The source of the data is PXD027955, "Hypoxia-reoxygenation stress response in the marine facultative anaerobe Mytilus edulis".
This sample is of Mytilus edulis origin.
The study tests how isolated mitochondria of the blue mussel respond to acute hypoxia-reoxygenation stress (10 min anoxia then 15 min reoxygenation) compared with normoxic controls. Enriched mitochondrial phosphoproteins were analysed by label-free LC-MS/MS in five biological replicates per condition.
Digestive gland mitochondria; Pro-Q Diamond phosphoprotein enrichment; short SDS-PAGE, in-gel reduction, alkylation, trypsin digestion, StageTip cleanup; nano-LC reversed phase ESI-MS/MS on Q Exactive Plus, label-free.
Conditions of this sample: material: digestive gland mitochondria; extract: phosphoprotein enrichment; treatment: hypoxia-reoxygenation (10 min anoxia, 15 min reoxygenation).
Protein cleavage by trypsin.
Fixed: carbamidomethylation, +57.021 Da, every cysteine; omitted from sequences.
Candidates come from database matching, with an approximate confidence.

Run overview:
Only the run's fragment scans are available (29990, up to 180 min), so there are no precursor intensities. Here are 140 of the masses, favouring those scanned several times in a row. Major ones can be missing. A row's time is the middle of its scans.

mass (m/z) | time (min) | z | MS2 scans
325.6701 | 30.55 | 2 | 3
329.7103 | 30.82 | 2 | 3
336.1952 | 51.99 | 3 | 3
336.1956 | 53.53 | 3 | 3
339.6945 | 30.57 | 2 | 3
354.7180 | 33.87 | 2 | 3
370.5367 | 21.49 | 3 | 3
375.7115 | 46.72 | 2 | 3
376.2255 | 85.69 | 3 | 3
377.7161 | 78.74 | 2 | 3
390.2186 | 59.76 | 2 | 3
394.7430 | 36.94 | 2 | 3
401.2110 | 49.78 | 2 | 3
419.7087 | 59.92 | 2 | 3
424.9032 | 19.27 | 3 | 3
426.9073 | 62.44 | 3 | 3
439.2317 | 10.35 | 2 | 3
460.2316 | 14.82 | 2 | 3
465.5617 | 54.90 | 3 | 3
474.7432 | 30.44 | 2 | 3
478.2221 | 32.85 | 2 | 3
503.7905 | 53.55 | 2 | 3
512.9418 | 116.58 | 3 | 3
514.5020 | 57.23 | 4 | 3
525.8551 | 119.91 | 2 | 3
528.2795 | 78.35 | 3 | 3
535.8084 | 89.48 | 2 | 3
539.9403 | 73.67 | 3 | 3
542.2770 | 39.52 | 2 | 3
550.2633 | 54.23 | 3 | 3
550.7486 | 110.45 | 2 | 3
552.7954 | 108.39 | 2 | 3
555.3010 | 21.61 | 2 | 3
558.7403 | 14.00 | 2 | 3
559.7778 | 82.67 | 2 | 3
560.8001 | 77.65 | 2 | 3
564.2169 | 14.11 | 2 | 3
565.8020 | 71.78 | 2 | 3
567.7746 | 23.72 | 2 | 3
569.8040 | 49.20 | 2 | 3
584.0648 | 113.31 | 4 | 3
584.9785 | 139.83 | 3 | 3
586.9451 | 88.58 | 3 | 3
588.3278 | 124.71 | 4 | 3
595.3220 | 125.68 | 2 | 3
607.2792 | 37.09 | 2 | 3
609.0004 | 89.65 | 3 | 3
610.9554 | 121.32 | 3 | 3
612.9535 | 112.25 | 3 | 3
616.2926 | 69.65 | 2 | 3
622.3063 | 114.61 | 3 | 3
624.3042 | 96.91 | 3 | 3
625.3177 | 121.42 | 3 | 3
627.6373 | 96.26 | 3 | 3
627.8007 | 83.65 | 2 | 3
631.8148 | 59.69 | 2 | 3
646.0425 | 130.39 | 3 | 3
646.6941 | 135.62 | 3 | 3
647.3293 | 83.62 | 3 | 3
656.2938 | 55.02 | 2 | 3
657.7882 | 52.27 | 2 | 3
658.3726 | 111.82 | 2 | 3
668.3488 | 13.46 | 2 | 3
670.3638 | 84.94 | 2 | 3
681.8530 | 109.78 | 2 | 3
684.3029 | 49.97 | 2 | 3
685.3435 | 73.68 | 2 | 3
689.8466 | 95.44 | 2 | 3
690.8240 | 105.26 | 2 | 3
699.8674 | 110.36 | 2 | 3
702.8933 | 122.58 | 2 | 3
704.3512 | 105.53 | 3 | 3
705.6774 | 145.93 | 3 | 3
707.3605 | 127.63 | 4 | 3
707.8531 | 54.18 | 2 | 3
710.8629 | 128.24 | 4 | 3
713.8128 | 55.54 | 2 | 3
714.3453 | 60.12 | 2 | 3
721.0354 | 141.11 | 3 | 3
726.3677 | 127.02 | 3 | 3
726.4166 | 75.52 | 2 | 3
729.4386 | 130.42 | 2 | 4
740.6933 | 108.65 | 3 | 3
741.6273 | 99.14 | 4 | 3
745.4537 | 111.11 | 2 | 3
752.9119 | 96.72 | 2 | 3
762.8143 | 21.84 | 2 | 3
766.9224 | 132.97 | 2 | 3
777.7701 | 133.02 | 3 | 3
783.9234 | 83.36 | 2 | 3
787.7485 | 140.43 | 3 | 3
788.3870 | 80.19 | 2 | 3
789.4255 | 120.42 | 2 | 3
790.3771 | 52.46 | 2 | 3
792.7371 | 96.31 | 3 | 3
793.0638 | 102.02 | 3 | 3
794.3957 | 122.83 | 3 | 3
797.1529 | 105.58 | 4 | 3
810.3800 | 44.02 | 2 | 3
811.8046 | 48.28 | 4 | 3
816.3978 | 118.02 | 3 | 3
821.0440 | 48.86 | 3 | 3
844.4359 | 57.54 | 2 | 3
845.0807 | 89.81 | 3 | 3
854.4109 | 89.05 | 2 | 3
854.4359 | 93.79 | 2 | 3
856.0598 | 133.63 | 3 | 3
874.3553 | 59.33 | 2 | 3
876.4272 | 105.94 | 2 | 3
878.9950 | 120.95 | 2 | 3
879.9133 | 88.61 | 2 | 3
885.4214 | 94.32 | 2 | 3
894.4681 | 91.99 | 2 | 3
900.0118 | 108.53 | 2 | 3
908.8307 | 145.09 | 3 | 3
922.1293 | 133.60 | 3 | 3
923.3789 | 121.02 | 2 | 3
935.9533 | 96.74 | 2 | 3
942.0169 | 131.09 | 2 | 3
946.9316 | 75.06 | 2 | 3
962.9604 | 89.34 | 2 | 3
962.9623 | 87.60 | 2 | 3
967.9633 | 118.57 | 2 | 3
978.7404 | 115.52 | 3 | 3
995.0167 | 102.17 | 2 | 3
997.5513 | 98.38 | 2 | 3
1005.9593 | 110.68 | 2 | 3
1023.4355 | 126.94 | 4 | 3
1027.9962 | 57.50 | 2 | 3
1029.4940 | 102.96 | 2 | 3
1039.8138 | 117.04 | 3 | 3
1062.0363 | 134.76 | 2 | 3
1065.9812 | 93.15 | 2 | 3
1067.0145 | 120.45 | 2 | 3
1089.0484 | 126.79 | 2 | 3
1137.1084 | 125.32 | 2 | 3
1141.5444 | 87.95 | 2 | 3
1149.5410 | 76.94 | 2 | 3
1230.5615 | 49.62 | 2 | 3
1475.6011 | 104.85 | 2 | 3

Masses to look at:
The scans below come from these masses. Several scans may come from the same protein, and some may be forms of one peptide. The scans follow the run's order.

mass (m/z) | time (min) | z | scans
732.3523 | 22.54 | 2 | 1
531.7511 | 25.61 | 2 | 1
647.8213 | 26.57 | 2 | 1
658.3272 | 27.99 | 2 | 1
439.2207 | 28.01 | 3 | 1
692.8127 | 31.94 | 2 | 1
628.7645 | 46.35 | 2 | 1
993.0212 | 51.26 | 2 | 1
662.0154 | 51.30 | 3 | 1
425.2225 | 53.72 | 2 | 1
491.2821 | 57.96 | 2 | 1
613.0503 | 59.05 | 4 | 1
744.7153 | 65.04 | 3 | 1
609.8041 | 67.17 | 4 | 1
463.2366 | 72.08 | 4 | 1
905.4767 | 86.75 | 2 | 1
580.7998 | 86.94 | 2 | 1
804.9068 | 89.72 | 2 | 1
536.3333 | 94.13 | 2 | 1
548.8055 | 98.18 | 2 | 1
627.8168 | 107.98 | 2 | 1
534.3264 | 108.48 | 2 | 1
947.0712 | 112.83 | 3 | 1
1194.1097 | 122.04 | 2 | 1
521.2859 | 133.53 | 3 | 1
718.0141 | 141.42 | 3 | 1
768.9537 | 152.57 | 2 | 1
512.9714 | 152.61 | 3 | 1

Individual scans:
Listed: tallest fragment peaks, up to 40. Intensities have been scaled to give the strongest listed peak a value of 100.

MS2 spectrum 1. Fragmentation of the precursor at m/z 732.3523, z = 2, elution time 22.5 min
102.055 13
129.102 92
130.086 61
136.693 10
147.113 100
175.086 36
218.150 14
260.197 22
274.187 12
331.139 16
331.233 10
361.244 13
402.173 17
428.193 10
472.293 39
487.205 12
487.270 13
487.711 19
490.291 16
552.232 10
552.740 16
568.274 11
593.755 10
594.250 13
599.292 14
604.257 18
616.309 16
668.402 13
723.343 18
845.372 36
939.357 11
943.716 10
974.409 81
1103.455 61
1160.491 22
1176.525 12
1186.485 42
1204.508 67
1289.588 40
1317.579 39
What each peak is:
ion	m/z
y(1) +K	147.113
y(2) +I	260.197
y(3) +T	361.244
y(4) +E	490.291
b(6)	616.309
b(8) +DN	845.372
b(9) +E	974.409
b(9)(2+)	487.711
b(10) +E	1103.455
b(10)(2+)	552.232
b(11) +T	1204.508
b(12) +I	1317.579
y(1)-H2O	129.102
y(1)-NH3	130.086
b(11)-H2O	1186.485
b(11)-H2O(2+)	593.755
b(11)-NH3(2+)	594.250
a(12)	1289.588
precursor-H2O(2+)	723.343
imm. E	102.055
Candidate: TSGRVDDNEETIK - 99%

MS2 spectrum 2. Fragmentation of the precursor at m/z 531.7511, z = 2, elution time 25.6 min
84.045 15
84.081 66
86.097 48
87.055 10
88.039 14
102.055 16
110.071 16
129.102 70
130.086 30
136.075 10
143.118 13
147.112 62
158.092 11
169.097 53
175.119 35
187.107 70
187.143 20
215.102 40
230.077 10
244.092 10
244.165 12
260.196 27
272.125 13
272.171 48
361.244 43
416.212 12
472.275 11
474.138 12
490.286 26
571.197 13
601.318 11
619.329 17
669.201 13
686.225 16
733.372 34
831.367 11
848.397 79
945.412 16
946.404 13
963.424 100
Against scan 1, the neutral mass is about 401.20 Da lighter. The peaks in common include scan 1's y(1), y(2), y(3) and y(4). Moved by the same mass: that scan's b(6) to 215.102 (b(2) here).
What each peak is:
ion	m/z
y(1) +K	147.112
y(2) +I	260.196
y(3) +T	361.244
y(4) +E	490.286
y(5) +E	619.329
y(6) +N	733.372
y(7) +D	848.397
y(8) +D	963.424
b(2) +VD	215.102
y(1)-H2O	129.102
y(1)-NH3	130.086
y(4)-H2O	472.275
y(5)-H2O	601.318
y(7)-NH3	831.367
y(8)-H2O	945.412
y(8)-NH3	946.404
a(2)	187.107
DN internal	230.077
NE internal	244.092
imm. E-H2O	84.045
imm. K-NH3	84.081
imm. L/I	86.097
imm. N	87.055
imm. D	88.039
imm. E	102.055
Candidate: VDDNEETIK - 99%

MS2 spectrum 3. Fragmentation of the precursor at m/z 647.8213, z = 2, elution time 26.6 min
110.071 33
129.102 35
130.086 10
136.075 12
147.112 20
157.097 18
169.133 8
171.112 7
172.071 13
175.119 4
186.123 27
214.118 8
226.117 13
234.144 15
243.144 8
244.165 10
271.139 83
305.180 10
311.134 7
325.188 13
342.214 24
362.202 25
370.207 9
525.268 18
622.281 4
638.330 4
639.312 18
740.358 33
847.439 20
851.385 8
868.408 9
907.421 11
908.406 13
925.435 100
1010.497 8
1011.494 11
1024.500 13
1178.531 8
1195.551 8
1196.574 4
What each peak is:
ion	m/z
y(1) +K	147.112
y(2) +S	234.144
y(3) +A	305.180
y(4) +G	362.202
y(5) +Y	525.268
y(6) +N	639.312
y(7) +T	740.358
y(8) +Q	868.408
y(9) +G	925.435
y(10) +V	1024.500
y(12) +GN	1195.551
b(2) +VG	157.097
b(3) +N	271.139
b(4) +V	370.207
y(1)-NH3	130.086
y(6)-NH3	622.281
y(8)-NH3	851.385
y(9)-H2O	907.421
y(9)-NH3	908.406
y(12)-NH3	1178.531
b(7)-H2O	638.330
a(2)	129.102
a(3)	243.144
a(4)	342.214
GN internal	172.071
NV-CO internal	186.123
NV internal	214.118
imm. Y	136.075
Candidate: VGNVGQTNYGASK - 99%

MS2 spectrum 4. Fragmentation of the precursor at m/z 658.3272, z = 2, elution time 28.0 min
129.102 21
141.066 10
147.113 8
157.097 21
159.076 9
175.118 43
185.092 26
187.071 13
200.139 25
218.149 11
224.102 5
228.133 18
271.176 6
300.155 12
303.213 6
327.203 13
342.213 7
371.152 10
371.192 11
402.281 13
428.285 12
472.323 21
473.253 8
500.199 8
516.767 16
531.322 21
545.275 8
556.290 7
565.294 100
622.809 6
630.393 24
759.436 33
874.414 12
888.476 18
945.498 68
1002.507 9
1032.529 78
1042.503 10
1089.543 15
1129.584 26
What each peak is:
ion	m/z
y(1) +R	175.118
y(2) +K	303.213
y(3) +V	402.281
y(4) +E	531.322
y(5) +V	630.393
y(6) +E	759.436
y(7) +E	888.476
y(8) +G	945.498
y(8)(2+)	473.253
y(9) +S	1032.529
y(9)(2+)	516.767
y(10) +P	1129.584
y(10)(2+)	565.294
y(11)(2+) +D	622.809
b(2) +AD	187.071
b(4) +PS	371.152
y(10)-H2O(2+)	556.290
a(2)	159.076
PS-CO internal	157.097
PS internal	185.092
PSGEE internal	500.199
Candidate: ADPSGEEVEVKR - 99%
Another precursor seems to contribute: NLSKDSDEPLAK, 2+, precursor 658.84. Ions: y(1) 147.113, y(2) 218.149, b(2) 228.133, y(4) 428.285, y(8) 874.414, y(9) 1002.507, y(10) 1089.543

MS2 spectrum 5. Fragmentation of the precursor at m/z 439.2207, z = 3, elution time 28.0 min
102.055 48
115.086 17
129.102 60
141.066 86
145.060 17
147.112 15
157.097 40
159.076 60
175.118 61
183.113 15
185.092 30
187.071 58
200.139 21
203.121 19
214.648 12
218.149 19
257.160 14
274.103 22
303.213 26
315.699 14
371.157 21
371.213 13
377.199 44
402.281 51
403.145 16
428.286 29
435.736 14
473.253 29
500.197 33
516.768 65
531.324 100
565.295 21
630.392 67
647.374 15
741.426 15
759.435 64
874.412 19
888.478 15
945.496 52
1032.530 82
Same neutral mass as scan 4, in a different charge state and at about the same time. Shared peaks include scan 4's y(5), y(6), y(7), y(8), y(8)(2+), y(9), y(9)(2+) and y(10)(2+).
What each peak is:
ion	m/z
y(1) +R	175.118
y(2) +K	303.213
y(3) +V	402.281
y(4) +E	531.324
y(5) +V	630.392
y(5)(2+)	315.699
y(6) +E	759.435
y(7) +E	888.478
y(8) +G	945.496
y(8)(2+)	473.253
y(9) +S	1032.530
y(9)(2+)	516.768
y(10)(2+) +P	565.295
y(10)(3+)	377.199
b(2) +AD	187.071
b(4) +PS	371.157
y(4)-H2O(2+)	257.160
y(6)-H2O	741.426
y(6)-H2O(2+)	371.213
y(7)-H2O(2+)	435.736
a(2)	159.076
SG internal	145.060
PS-CO internal	157.097
PS internal	185.092
SGE internal	274.103
SGEE internal	403.145
PSGEE internal	500.197
imm. E	102.055
Candidate: ADPSGEEVEVKR - 99%

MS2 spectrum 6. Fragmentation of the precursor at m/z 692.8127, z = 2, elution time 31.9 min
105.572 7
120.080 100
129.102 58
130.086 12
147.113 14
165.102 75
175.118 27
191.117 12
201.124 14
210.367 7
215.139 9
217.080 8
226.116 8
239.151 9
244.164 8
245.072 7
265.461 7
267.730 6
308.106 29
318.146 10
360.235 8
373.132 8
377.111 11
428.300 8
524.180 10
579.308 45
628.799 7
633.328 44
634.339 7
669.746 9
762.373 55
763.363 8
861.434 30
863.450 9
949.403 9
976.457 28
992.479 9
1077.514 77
What each peak is:
ion	m/z
y(1) +K	147.113
y(3) +GR	360.235
y(6) +SGE	633.328
y(7) +E	762.373
y(8) +V	861.434
y(9) +D	976.457
y(10) +T	1077.514
b(2) +FC	308.106
b(4) +TD	524.180
y(1)-H2O	129.102
y(1)-NH3	130.086
TD internal	217.080
CTD internal	377.111
imm. F	120.080
Candidate: FCTDVESGEGRK - 99%

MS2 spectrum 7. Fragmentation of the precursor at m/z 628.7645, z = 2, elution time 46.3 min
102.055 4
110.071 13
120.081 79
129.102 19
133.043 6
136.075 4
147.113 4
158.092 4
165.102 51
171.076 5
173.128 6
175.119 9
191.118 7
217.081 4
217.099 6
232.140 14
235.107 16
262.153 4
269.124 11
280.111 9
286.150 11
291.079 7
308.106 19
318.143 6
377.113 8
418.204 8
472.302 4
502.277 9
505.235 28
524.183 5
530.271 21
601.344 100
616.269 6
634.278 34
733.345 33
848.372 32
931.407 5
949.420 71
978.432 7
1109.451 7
Relative to scan 6, the neutral mass is about 128.10 Da lighter. The peaks in common include that scan's b(2) and b(4). Moved by the same mass: that scan's y(3) to 232.140 (y(2) here), y(6) to 505.235 (y(5) here), y(7) to 634.278 (y(6) here), y(8) to 733.345 (y(7) here), y(9) to 848.372 (y(8) here).
What each peak is:
ion	m/z
y(1) +R	175.119
y(2) +G	232.140
y(4) +GE	418.204
y(5) +S	505.235
y(6) +E	634.278
y(7) +V	733.345
y(8) +D	848.372
y(9) +T	949.420
y(10) +C	1109.451
b(2) +FC	308.106
b(4) +TD	524.183
y(1)-NH3	158.092
y(6)-H2O	616.269
y(9)-H2O	931.407
a(2)	280.111
TD internal	217.081
CTD internal	377.113
imm. E	102.055
imm. F	120.081
imm. C(cam)	133.043
Candidate: FCTDVESGEGR - 99%

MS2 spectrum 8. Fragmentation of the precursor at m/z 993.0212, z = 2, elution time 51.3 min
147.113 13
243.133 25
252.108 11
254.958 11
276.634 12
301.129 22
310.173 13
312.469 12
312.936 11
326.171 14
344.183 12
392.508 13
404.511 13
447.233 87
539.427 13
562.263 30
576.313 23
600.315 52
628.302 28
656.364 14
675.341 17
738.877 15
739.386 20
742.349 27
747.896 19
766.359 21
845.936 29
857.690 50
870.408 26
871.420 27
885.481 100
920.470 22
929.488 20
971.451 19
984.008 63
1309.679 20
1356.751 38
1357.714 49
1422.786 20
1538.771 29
What each peak is:
ion	m/z
y(1) +K	147.113
y(2) +Y	310.173
y(3) +H	447.233
y(4) +D	562.263
y(5) +I	675.341
y(7) +PL	885.481
y(11)	1356.751
b(2) +LE	243.133
b(3) +T	344.183
b(5) +FH	628.302
b(6) +N	742.349
b(7) +Q	870.408
b(8) +T	971.451
b(11) +KPL	1309.679
b(12) +I	1422.786
y(12)-NH3(2+)	738.877
b(3)-H2O	326.171
a(5)	600.315
precursor-NH3(2+)	984.008
HN internal	252.108
HY internal	301.129
PLIDH internal	576.313
Candidate: LETFHNQTKPLIDHYK picked at isotope +1 - 99%

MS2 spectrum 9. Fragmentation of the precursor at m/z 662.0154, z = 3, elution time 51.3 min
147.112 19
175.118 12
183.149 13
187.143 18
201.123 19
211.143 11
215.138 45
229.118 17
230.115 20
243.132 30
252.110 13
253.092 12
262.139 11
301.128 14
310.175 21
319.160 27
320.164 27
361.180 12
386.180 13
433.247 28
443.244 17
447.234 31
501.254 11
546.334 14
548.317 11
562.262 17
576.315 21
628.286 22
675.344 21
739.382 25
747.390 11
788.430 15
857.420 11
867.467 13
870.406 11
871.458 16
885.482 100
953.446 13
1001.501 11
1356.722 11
What each peak is:
ion	m/z
y(1) +K	147.112
y(2) +Y	310.175
y(3) +H	447.234
y(4) +D	562.262
y(5) +I	675.344
y(6) +L	788.430
y(7) +P	885.482
y(7)(2+)	443.244
y(11)	1356.722
y(12)(2+) +H	747.390
y(14)(2+) +TF	871.458
b(2) +LE	243.132
b(7)	870.406
y(7)-H2O	867.467
b(8)-H2O	953.446
a(2)	215.138
PL-CO internal	183.149
ID-CO internal	201.123
PL internal	211.143
ID internal	229.118
QT internal	230.115
HN internal	252.110
DH internal	253.092
HY internal	301.128
TFH internal	386.180
PLIDH internal	576.315
Candidate: LETFHNQTKPLIDHYK - 99%

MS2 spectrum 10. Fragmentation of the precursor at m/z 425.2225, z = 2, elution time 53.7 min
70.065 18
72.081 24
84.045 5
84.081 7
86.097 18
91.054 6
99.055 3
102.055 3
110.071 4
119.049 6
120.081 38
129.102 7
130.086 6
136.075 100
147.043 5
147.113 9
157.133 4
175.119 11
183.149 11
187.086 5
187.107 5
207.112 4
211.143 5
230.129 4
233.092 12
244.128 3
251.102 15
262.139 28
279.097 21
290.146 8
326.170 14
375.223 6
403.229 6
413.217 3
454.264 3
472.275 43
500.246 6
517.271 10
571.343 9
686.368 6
What each peak is:
ion	m/z
y(1) +K	147.113
y(2) +D	262.139
y(3) +I	375.223
y(4) +P	472.275
y(5) +V	571.343
y(6) +D	686.368
b(2) +YD	279.097
y(1)-H2O	129.102
y(1)-NH3	130.086
y(2)-H2O	244.128
y(4)-H2O	454.264
a(2)	251.102
PI-CO internal	183.149
PI internal	211.143
PID internal	326.170
imm. P	70.065
imm. V	72.081
imm. K-NH3	84.081
imm. L/I	86.097
imm. Y	136.075
Candidate: YDVPIDK - 99%

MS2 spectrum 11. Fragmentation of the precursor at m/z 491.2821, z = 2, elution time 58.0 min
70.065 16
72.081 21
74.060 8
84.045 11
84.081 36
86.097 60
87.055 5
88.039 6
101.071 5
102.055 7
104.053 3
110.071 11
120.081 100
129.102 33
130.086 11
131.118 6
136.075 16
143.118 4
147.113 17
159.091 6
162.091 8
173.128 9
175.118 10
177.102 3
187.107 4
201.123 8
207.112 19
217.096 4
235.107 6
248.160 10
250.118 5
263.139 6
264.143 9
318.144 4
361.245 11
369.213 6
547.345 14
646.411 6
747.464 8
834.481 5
What each peak is:
ion	m/z
y(1) +K	147.113
y(2) +T	248.160
y(3) +I	361.245
y(5) +SV	547.345
y(6) +V	646.411
y(7) +T	747.464
b(2) +FS	235.107
y(1)-H2O	129.102
y(1)-NH3	130.086
b(2)-H2O	217.096
b(3)-H2O	318.144
a(2)	207.112
TV-CO internal	173.128
VS internal	187.107
TV internal	201.123
imm. V	72.081
imm. T	74.060
imm. K-NH3	84.081
imm. L/I	86.097
imm. F	120.081
Candidate: FSTVSVITK - 90%

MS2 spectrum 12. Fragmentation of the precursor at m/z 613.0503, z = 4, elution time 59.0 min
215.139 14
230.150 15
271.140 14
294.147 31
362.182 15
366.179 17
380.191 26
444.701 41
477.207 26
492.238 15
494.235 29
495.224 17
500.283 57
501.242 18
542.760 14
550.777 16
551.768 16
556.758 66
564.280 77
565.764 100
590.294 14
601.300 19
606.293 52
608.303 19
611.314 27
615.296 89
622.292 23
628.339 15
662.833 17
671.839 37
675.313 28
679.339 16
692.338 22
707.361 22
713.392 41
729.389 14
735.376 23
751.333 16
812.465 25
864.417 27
What each peak is:
ion	m/z
y(2) +M(+15.99)K	294.147
y(5) +GNV	564.280
y(6) +Q	692.338
b(3) +ELH	380.191
b(4) +D	495.224
b(5) +L	608.303
b(6) +A	679.339
b(8) +GQ	864.417
b(9)(2+) +H	501.242
b(10)(2+) +E	565.764
b(11)(2+) +V	615.296
b(12)(2+) +I	671.839
b(13)(2+) +A	707.361
y(2)-CH4SO	230.150
y(5)-CH4SO	500.283
y(6)-CH4SO	628.339
y(6)-NH3	675.313
y(7)-CH4SO	729.389
b(3)-H2O	362.182
b(4)-H2O	477.207
b(5)-H2O	590.294
b(9)-H2O(2+)	492.238
b(10)-H2O(2+)	556.758
b(11)-H2O(2+)	606.293
b(12)-H2O(2+)	662.833
a(2)	215.139
GNV internal	271.140
LHD internal	366.179
QHEV internal	494.235
Candidate: ELHDLAGQHEVIAENTQGNVM(+15.99)K - 99%

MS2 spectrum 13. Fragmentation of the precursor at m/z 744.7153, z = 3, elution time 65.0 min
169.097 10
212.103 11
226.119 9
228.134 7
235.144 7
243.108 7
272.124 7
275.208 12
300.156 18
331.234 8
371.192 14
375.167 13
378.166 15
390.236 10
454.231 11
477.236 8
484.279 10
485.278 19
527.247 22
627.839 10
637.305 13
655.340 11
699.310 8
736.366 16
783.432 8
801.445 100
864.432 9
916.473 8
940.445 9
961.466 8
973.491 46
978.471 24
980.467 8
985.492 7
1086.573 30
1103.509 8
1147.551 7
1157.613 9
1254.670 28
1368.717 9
What each peak is:
ion	m/z
y(2) +KK	275.208
y(3) +D	390.236
y(7)	801.445
y(8) +D	916.473
y(9) +G	973.491
y(10) +L	1086.573
y(11) +A	1157.613
y(12) +P	1254.670
y(12)(2+)	627.839
y(13) +N	1368.717
b(3) +MKD	375.167
b(5) +VY	637.305
b(6) +V	736.366
b(7) +Q	864.432
b(8) +N	978.471
y(7)-H2O	783.432
PA internal	169.097
NP internal	212.103
VQ internal	228.134
QN internal	243.108
DVY internal	378.166
PALGD internal	454.231
DVYV internal	477.236
PNSLD internal	527.247
PNSLDK internal	655.340
Candidate: MKDVYVQNPALGDPNSLDKK - 99%

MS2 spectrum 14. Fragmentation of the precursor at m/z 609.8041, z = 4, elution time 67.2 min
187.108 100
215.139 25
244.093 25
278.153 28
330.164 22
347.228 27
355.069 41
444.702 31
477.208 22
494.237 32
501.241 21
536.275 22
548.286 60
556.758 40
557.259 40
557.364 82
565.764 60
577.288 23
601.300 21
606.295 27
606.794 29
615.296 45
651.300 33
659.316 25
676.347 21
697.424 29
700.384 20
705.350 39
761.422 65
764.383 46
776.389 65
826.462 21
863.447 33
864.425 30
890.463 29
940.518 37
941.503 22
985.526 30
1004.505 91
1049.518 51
What each peak is:
ion	m/z
y(2) +MK	278.153
y(5) +GNV	548.286
y(6) +Q	676.347
b(8)	864.425
b(9)(2+) +H	501.241
b(10)(2+) +E	565.764
b(11)(2+) +V	615.296
y(6)-NH3	659.316
y(6)-NH3(2+)	330.164
y(14)-H2O(2+)	776.389
b(4)-H2O	477.208
b(10)-H2O(2+)	556.758
b(10)-NH3(2+)	557.259
b(11)-H2O(2+)	606.295
b(11)-NH3(2+)	606.794
a(2)	215.139
QHEV internal	494.237
Candidate: ELHDLAGQHEVIAENTQGNVMK picked at isotope +3 - 90%

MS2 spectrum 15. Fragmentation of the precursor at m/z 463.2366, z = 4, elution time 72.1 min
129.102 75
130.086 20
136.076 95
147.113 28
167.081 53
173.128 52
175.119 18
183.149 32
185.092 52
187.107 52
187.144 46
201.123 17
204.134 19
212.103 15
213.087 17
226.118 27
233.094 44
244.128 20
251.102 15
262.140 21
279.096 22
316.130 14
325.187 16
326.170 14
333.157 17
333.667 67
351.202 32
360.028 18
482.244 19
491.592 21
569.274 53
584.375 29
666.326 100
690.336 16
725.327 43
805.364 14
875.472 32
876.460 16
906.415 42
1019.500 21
Compared with scan 10, the neutral mass is about 1000.49 Da heavier. Shared peaks include that scan's b(2), y(1) and y(2).
What each peak is:
ion	m/z
y(1) +K	147.113
y(2) +D	262.140
y(6)	690.336
y(7) +D	805.364
y(8) +T	906.415
y(9) +I	1019.500
y(13)(3+)	491.592
b(2) +YD	279.096
y(1)-H2O	129.102
y(1)-NH3	130.086
y(2)-H2O	244.128
y(3)-NH3(2+)	187.107
a(2)	251.102
PID internal	326.170
imm. Y	136.076
Candidate: YDVPIDKITDDANKDK - 99%

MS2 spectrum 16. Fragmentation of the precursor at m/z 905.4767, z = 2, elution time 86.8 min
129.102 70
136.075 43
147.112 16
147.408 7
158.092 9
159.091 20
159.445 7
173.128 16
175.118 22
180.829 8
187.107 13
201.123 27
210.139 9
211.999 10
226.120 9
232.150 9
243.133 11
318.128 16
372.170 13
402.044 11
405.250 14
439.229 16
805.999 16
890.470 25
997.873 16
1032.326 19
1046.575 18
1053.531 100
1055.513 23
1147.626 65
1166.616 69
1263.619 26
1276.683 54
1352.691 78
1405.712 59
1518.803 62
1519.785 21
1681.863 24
What each peak is:
ion	m/z
y(1) +R	175.118
y(9)	1046.575
y(10) +T	1147.626
y(11) +E	1276.683
y(12) +E	1405.712
y(13) +I	1518.803
y(14) +Y	1681.863
b(3) +KYI	405.250
y(1)-NH3	158.092
ETS internal	318.128
imm. Y	136.075
Candidate: KYIEETSTELNLLTR - 90%

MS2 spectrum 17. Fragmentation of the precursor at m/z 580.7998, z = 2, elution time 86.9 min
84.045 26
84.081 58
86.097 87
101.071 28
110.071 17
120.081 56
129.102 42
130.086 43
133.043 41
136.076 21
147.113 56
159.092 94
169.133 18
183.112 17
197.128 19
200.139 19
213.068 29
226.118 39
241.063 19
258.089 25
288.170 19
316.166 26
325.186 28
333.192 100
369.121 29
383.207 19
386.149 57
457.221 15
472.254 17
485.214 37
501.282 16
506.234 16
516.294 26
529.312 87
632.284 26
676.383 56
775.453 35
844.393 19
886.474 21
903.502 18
What each peak is:
ion	m/z
y(1) +K	147.113
y(2) +W	333.192
y(4) +PV	529.312
y(5) +F	676.383
y(6) +V	775.453
y(7) +Q	903.502
b(2) +CP	258.089
b(3) +Q	386.149
b(4) +V	485.214
b(5) +F	632.284
y(1)-H2O	129.102
y(1)-NH3	130.086
y(2)-NH3	316.166
y(7)-NH3	886.474
b(3)-NH3	369.121
a(1)	133.043
a(4)	457.221
PV-CO internal	169.133
PV internal	197.128
PQ internal	226.118
PQV internal	325.186
PVW internal	383.207
PQVF internal	472.254
imm. Q-NH3	84.045
imm. K-NH3	84.081
imm. Q	101.071
imm. F	120.081
imm. W	159.092
Candidate: CPQVFPVWK - 99%

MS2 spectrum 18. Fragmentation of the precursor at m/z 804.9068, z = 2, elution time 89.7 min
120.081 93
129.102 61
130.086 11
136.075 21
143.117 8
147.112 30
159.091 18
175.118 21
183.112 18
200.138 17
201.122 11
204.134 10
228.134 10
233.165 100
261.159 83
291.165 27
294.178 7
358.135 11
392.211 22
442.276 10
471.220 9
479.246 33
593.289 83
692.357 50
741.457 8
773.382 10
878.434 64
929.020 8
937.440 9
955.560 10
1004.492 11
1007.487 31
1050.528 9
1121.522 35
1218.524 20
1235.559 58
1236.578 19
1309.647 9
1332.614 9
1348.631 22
What each peak is:
ion	m/z
y(1) +K	147.112
y(2) +G	204.134
y(3) +S	291.165
y(4) +T	392.211
y(5) +S	479.246
y(6) +N	593.289
y(7) +V	692.357
y(8) +W	878.434
y(9) +E	1007.487
y(10) +N	1121.522
y(11) +N	1235.559
y(12) +I	1348.631
b(2) +LF	261.159
y(1)-H2O	129.102
y(1)-NH3	130.086
y(11)-NH3	1218.524
a(2)	233.165
IN-CO internal	200.138
IN internal	228.134
NNE internal	358.135
INNE internal	471.220
imm. F	120.081
imm. W	159.091
Candidate: LFINNEWVNSTSGK - 99%

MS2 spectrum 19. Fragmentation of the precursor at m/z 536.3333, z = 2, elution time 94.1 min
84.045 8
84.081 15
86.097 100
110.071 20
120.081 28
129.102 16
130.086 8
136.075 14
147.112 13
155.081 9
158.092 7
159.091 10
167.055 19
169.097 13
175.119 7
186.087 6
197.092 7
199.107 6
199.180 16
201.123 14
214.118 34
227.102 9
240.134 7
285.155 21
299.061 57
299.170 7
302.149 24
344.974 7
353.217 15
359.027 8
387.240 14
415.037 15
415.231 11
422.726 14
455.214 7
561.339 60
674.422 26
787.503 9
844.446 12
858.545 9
What each peak is:
ion	m/z
y(1) +K	147.112
y(5)	561.339
y(6) +L	674.422
y(7) +I	787.503
y(8) +A	858.545
b(2) +VN	214.118
b(3) +A	285.155
y(1)-H2O	129.102
y(1)-NH3	130.086
b(2)-NH3	197.092
PG internal	155.081
NA-CO internal	158.092
NA internal	186.087
NAI internal	299.170
PGF internal	302.149
LPGF internal	415.231
imm. K-NH3	84.081
imm. L/I	86.097
imm. F	120.081
Candidate: VNAILPGFIK - 99%

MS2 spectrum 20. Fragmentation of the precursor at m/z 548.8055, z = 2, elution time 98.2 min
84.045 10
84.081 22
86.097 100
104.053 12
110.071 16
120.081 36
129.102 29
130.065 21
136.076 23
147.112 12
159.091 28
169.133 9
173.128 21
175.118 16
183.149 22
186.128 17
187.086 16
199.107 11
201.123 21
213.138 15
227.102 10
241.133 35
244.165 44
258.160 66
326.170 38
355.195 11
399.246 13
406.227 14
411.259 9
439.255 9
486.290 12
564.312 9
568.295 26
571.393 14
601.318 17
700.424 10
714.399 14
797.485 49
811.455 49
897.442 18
What each peak is:
ion	m/z
y(1) +K	147.112
y(2) +P	244.165
y(4) +IE	486.290
y(5) +D	601.318
y(6) +L	714.399
y(7) +P	811.455
y(7)(2+)	406.227
y(1)-H2O	129.102
y(3)-H2O	355.195
a(2)	258.160
PLD internal	326.170
PLDI internal	439.255
PLDIE internal	568.295
imm. E-H2O	84.045
imm. K-NH3	84.081
imm. L/I	86.097
imm. W	159.091
Candidate: WVPLDIEPK - 99%

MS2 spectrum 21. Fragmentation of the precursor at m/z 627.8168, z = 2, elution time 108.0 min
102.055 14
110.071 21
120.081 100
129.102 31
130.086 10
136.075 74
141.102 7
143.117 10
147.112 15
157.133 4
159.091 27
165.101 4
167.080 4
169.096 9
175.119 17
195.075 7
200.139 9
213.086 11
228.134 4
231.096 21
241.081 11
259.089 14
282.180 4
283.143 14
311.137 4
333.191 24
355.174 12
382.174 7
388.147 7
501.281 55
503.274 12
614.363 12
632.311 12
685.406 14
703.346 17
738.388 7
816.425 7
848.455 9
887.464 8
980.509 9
What each peak is:
ion	m/z
y(1) +K	147.112
y(2) +W	333.191
y(4) +PA	501.281
y(5) +L	614.363
y(6) +A	685.406
y(7) +Y	848.455
b(2) +EE	259.089
y(1)-H2O	129.102
y(1)-NH3	130.086
b(2)-H2O	241.081
b(3)-H2O	388.147
a(1)	102.055
a(2)	231.096
PA-CO internal	141.102
PA internal	169.096
ALP internal	282.180
FY-CO internal	283.143
FY internal	311.137
PAW internal	355.174
FYA internal	382.174
imm. F	120.081
imm. Y	136.075
imm. W	159.091
Candidate: EEFYALPAWK picked at isotope +1 - 99%

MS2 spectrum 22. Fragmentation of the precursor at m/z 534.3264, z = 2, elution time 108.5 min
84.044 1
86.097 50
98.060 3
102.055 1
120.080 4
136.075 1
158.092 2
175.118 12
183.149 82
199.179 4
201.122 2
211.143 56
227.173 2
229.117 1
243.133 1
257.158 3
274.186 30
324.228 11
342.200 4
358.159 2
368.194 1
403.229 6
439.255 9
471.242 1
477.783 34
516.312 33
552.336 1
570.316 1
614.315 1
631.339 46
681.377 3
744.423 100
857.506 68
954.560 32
What each peak is:
ion	m/z
y(1) +R	175.118
y(2) +V	274.186
y(3) +E	403.229
y(4) +I	516.312
y(5) +D	631.339
y(6) +L	744.423
y(7) +L	857.506
y(8) +P	954.560
y(8)(2+)	477.783
b(2) +IP	211.143
b(3) +L	324.228
b(5) +LD	552.336
y(1)-NH3	158.092
y(2)-NH3	257.158
y(5)-NH3	614.315
a(2)	183.149
LL-CO internal	199.179
LD-CO internal	201.122
LL internal	227.173
LD internal	229.117
IE internal	243.133
LLD internal	342.200
DIE internal	358.159
PLLD internal	439.255
LDIE internal	471.242
PLLDIE internal	681.377
imm. E-H2O	84.044
imm. L/I	86.097
imm. E	102.055
Candidate: IPLLDIEVR - 99%

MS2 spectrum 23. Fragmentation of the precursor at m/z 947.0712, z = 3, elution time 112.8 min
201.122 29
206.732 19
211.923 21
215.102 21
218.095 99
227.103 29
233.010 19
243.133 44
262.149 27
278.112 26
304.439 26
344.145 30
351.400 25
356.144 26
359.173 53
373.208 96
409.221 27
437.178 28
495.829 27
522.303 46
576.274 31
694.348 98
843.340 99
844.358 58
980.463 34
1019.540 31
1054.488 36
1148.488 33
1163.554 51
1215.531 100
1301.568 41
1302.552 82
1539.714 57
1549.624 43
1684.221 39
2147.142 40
What each peak is:
ion	m/z
y(21)(2+)	1302.552
b(7)	843.340
y(2)-NH3	201.122
b(19)-H2O(2+)	1148.488
Candidate: SFYMQADSENTQHEWM(+15.99)QAICFAK picked at isotope +1 - 30% / SFYM(+15.99)QADSENTQHEWMQAICFAK picked at isotope +1 - 5% / none of these - 65%
The site of the modification is ambiguous.

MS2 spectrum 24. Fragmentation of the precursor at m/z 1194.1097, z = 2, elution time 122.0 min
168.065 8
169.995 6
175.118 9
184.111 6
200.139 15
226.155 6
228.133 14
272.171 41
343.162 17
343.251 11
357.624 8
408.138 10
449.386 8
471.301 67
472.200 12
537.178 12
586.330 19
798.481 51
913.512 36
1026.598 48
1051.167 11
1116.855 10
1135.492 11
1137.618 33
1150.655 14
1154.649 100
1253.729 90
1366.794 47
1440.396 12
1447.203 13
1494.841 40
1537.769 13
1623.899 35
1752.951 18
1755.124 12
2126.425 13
What each peak is:
ion	m/z
y(1) +R	175.118
y(2) +P	272.171
y(4) +AK	471.301
y(5) +D	586.330
y(7) +LV	798.481
y(8) +D	913.512
y(9) +L	1026.598
y(10) +Q	1154.649
y(11) +V	1253.729
y(12) +L	1366.794
y(13) +Q	1494.841
y(14) +E	1623.899
y(15) +E	1752.951
b(2) +NI	228.133
b(3) +D	343.162
b(4) +E	472.200
y(10)-NH3	1137.618
a(2)	200.139
KP internal	226.155
DEY internal	408.138
DEYE internal	537.178
Candidate: NIDEYEEQLVQLDLVDAKPR - 99%

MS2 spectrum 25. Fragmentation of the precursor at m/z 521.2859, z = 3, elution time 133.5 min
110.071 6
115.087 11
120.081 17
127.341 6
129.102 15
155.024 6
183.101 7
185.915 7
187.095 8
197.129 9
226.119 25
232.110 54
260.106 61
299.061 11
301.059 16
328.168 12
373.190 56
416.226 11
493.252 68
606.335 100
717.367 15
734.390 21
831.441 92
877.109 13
What each peak is:
ion	m/z
y(4)	493.252
y(5) +L	606.335
y(6) +Q	734.390
y(7) +P	831.441
y(7)(2+)	416.226
b(2) +CV	260.106
b(3) +L	373.190
y(6)-NH3	717.367
a(2)	232.110
PQ internal	226.119
imm. F	120.081
Candidate: CVLFPLPQLGFNR picked at isotope +1 - 99%

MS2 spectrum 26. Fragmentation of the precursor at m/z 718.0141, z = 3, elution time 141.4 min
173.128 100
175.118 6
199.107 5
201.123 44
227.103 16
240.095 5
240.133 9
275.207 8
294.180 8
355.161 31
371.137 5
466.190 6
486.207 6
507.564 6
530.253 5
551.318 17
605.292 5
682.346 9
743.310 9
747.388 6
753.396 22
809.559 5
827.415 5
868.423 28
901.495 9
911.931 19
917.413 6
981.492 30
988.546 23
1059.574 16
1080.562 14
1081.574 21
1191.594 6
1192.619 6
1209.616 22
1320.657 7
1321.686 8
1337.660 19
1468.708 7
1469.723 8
What each peak is:
ion	m/z
y(2) +KK	275.207
y(4) +FE	551.318
y(6) +AM	753.396
y(7) +D	868.423
y(8) +L	981.492
y(9) +V	1080.562
y(10) +E	1209.616
y(11) +Q	1337.660
y(12) +M	1468.708
y(15)(2+) +PEQ	911.931
b(2) +SL	201.123
y(10)-H2O	1191.594
y(11)-NH3	1320.657
a(2)	173.128
EP-CO internal	199.107
EP internal	227.103
PEQ internal	355.161
y(12) 13C	1469.723
Candidate: SLEPEQMQEVLDAMFEKK - 99%

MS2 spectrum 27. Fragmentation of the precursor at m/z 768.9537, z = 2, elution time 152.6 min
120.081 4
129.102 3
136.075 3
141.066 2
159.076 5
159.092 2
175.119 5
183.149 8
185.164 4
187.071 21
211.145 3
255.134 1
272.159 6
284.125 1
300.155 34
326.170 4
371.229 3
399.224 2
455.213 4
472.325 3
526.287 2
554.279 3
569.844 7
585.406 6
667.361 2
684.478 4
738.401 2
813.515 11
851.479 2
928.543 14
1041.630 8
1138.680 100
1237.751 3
What each peak is:
ion	m/z
y(1) +R	175.119
y(4) +ALL	472.325
y(5) +L	585.406
y(6) +V	684.478
y(7) +E	813.515
y(8) +D	928.543
y(9) +L	1041.630
y(10) +P	1138.680
y(10)(2+)	569.844
y(11) +V	1237.751
b(2) +GE	187.071
b(3) +L	300.155
b(4) +V	399.224
a(2)	159.076
a(3)	272.159
a(4)	371.229
PL-CO internal	183.149
PL internal	211.145
PLD internal	326.170
PLDE internal	455.213
PLDEV internal	554.279
PLDEVL internal	667.361
Candidate: GELVPLDEVLALLR - 99%

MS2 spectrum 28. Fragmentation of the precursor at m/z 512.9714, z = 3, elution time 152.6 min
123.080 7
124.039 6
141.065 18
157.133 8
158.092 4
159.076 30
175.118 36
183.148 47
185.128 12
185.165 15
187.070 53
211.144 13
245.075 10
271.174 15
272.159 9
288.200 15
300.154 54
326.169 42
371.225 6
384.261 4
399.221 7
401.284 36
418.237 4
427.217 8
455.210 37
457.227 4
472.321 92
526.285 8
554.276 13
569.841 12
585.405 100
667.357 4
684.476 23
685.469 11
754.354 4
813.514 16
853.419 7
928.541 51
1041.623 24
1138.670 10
Same neutral mass as scan 27, in a different charge state and at about the same time. The peaks in common include that scan's y(4), y(5), y(6), y(7), y(8), y(9), y(10) and y(10)(2+).
What each peak is:
ion	m/z
y(1) +R	175.118
y(2) +L	288.200
y(3) +L	401.284
y(4) +A	472.321
y(5) +L	585.405
y(6) +V	684.476
y(7) +E	813.514
y(8) +D	928.541
y(9) +L	1041.623
y(10) +P	1138.670
y(10)(2+)	569.841
b(2) +GE	187.070
b(3) +L	300.154
b(4) +V	399.221
b(8)	853.419
y(1)-NH3	158.092
y(2)-NH3	271.174
y(3)-NH3	384.261
a(2)	159.076
a(3)	272.159
a(4)	371.225
LA-CO internal	157.133
PL-CO internal	183.148
LA internal	185.128
PL internal	211.144
DE internal	245.075
PLD internal	326.169
PLDE internal	455.210
LDEV internal	457.227
PLDEV internal	554.276
PLDEVL internal	667.357
Candidate: GELVPLDEVLALLR - 99%

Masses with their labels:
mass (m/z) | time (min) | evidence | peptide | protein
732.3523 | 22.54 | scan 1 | TSGRVDDNEETIK | adenylate kinase (A0A8S3Q6C8)
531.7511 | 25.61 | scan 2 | VDDNEETIK | adenylate kinase (A0A8S3Q6C8)
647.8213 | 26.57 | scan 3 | VGNVGQTNYGASK | HSD17B8 (A0A8S3TX51)
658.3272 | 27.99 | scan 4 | ADPSGEEVEVKR | cAMP-dependent protein kinase type II regulatory subunit (A0A8S3THE1)
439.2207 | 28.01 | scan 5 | ADPSGEEVEVKR | cAMP-dependent protein kinase type II regulatory subunit (A0A8S3THE1)
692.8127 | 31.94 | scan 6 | FCTDVESGEGRK | GLG1 (A0A8S3VRG4)
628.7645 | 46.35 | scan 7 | FCTDVESGEGR | GLG1 (A0A8S3VRG4)
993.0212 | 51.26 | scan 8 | LETFHNQTKPLIDHYK picked at isotope +1 | adenylate kinase (A0A8S3Q6C8)
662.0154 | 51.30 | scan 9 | LETFHNQTKPLIDHYK | adenylate kinase (A0A8S3Q6C8)
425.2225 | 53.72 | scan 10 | YDVPIDK | Choline transporter-like protein (A0A8S3TC62)
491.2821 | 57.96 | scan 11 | FSTVSVITK | LARP1 (A0A8S3VNA5)
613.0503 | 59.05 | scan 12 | ELHDLAGQHEVIAENTQGNVM(+15.99)K | FNBP1 (A0A8S3R946)
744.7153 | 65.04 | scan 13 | MKDVYVQNPALGDPNSLDKK | FNBP1 (A0A8S3R946)
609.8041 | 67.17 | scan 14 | ELHDLAGQHEVIAENTQGNVMK picked at isotope +3 | FNBP1 (A0A8S3R946)
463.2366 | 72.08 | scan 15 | YDVPIDKITDDANKDK | Choline transporter-like protein (A0A8S3TC62)
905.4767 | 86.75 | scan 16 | KYIEETSTELNLLTR | Choline transporter-like protein (A0A8S3TC62)
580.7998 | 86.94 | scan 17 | CPQVFPVWK | Choline transporter-like protein (A0A8S3TC62)
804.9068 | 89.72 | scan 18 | LFINNEWVNSTSGK | Omega-crystallin (A0A8S3UK90)
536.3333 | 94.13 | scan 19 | VNAILPGFIK | HSD17B8 (A0A8S3TX51)
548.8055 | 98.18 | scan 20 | WVPLDIEPK | LARP1 (A0A8S3VNA5)
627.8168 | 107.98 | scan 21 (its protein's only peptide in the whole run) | EEFYALPAWK picked at isotope +1 | SVIL (A0A8S3S181) (rests on one peptide)
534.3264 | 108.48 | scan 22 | IPLLDIEVR | Choline transporter-like protein (A0A8S3TC62)
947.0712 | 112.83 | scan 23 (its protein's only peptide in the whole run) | SFYMQADSENTQHEWM(+15.99)QAICFAK picked at isotope +1 (only a guess) | CAMKK2 (A0A8S3UAV2), if the peptide is right (rests on one peptide)
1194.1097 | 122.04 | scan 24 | NIDEYEEQLVQLDLVDAKPR | cAMP-dependent protein kinase type II regulatory subunit (A0A8S3THE1)
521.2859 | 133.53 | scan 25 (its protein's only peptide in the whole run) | CVLFPLPQLGFNR picked at isotope +1 | Protein YIPF (A0A8S3SAN2) (rests on one peptide)
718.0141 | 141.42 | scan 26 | SLEPEQMQEVLDAMFEKK | cAMP-dependent protein kinase type II regulatory subunit (A0A8S3THE1)
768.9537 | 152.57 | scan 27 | GELVPLDEVLALLR | adenylate kinase (A0A8S3Q6C8)
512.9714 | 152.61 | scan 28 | GELVPLDEVLALLR | adenylate kinase (A0A8S3Q6C8)

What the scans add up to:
- Scans 1, 2, 8, 9, 27 and 28: 4 peptides of adenylate kinase (MEDL_5141, A0A8S3Q6C8). These scans cover residues 178-190, 322-335 and 409-424 of its 452 residues.
- Scans 3 and 19: 2 peptides of HSD17B8 (MEDL_48375, A0A8S3TX51). These scans cover residues 7-19 and 40-49 of its 306 residues.
- Scans 4, 5, 24 and 26: 3 peptides of cAMP-dependent protein kinase type II regulatory subunit (MEDL_45752, A0A8S3THE1). These scans cover residues 122-139, 290-301 and 353-372 of its 372 residues.
- Scans 6 and 7: 2 peptides of GLG1 (MEDL_68489, A0A8S3VRG4). These scans cover residues 155-166 of its 256 residues.
- Scans 10, 15, 16, 17 and 22: 5 peptides of Choline transporter-like protein (MEDL_39731, A0A8S3TC62). These scans cover residues 141-165, 275-283 and 628-642 of its 654 residues.
- Scans 11 and 20: 2 peptides of LARP1 (MEDL_69241, A0A8S3VNA5). These scans cover residues 203-211 and 630-638 of its 1271 residues.
- Scans 12, 13 and 14: 2 peptides of FNBP1 (MEDL_18823, A0A8S3R946). These scans cover residues 78-99 and 381-400 of its 572 residues.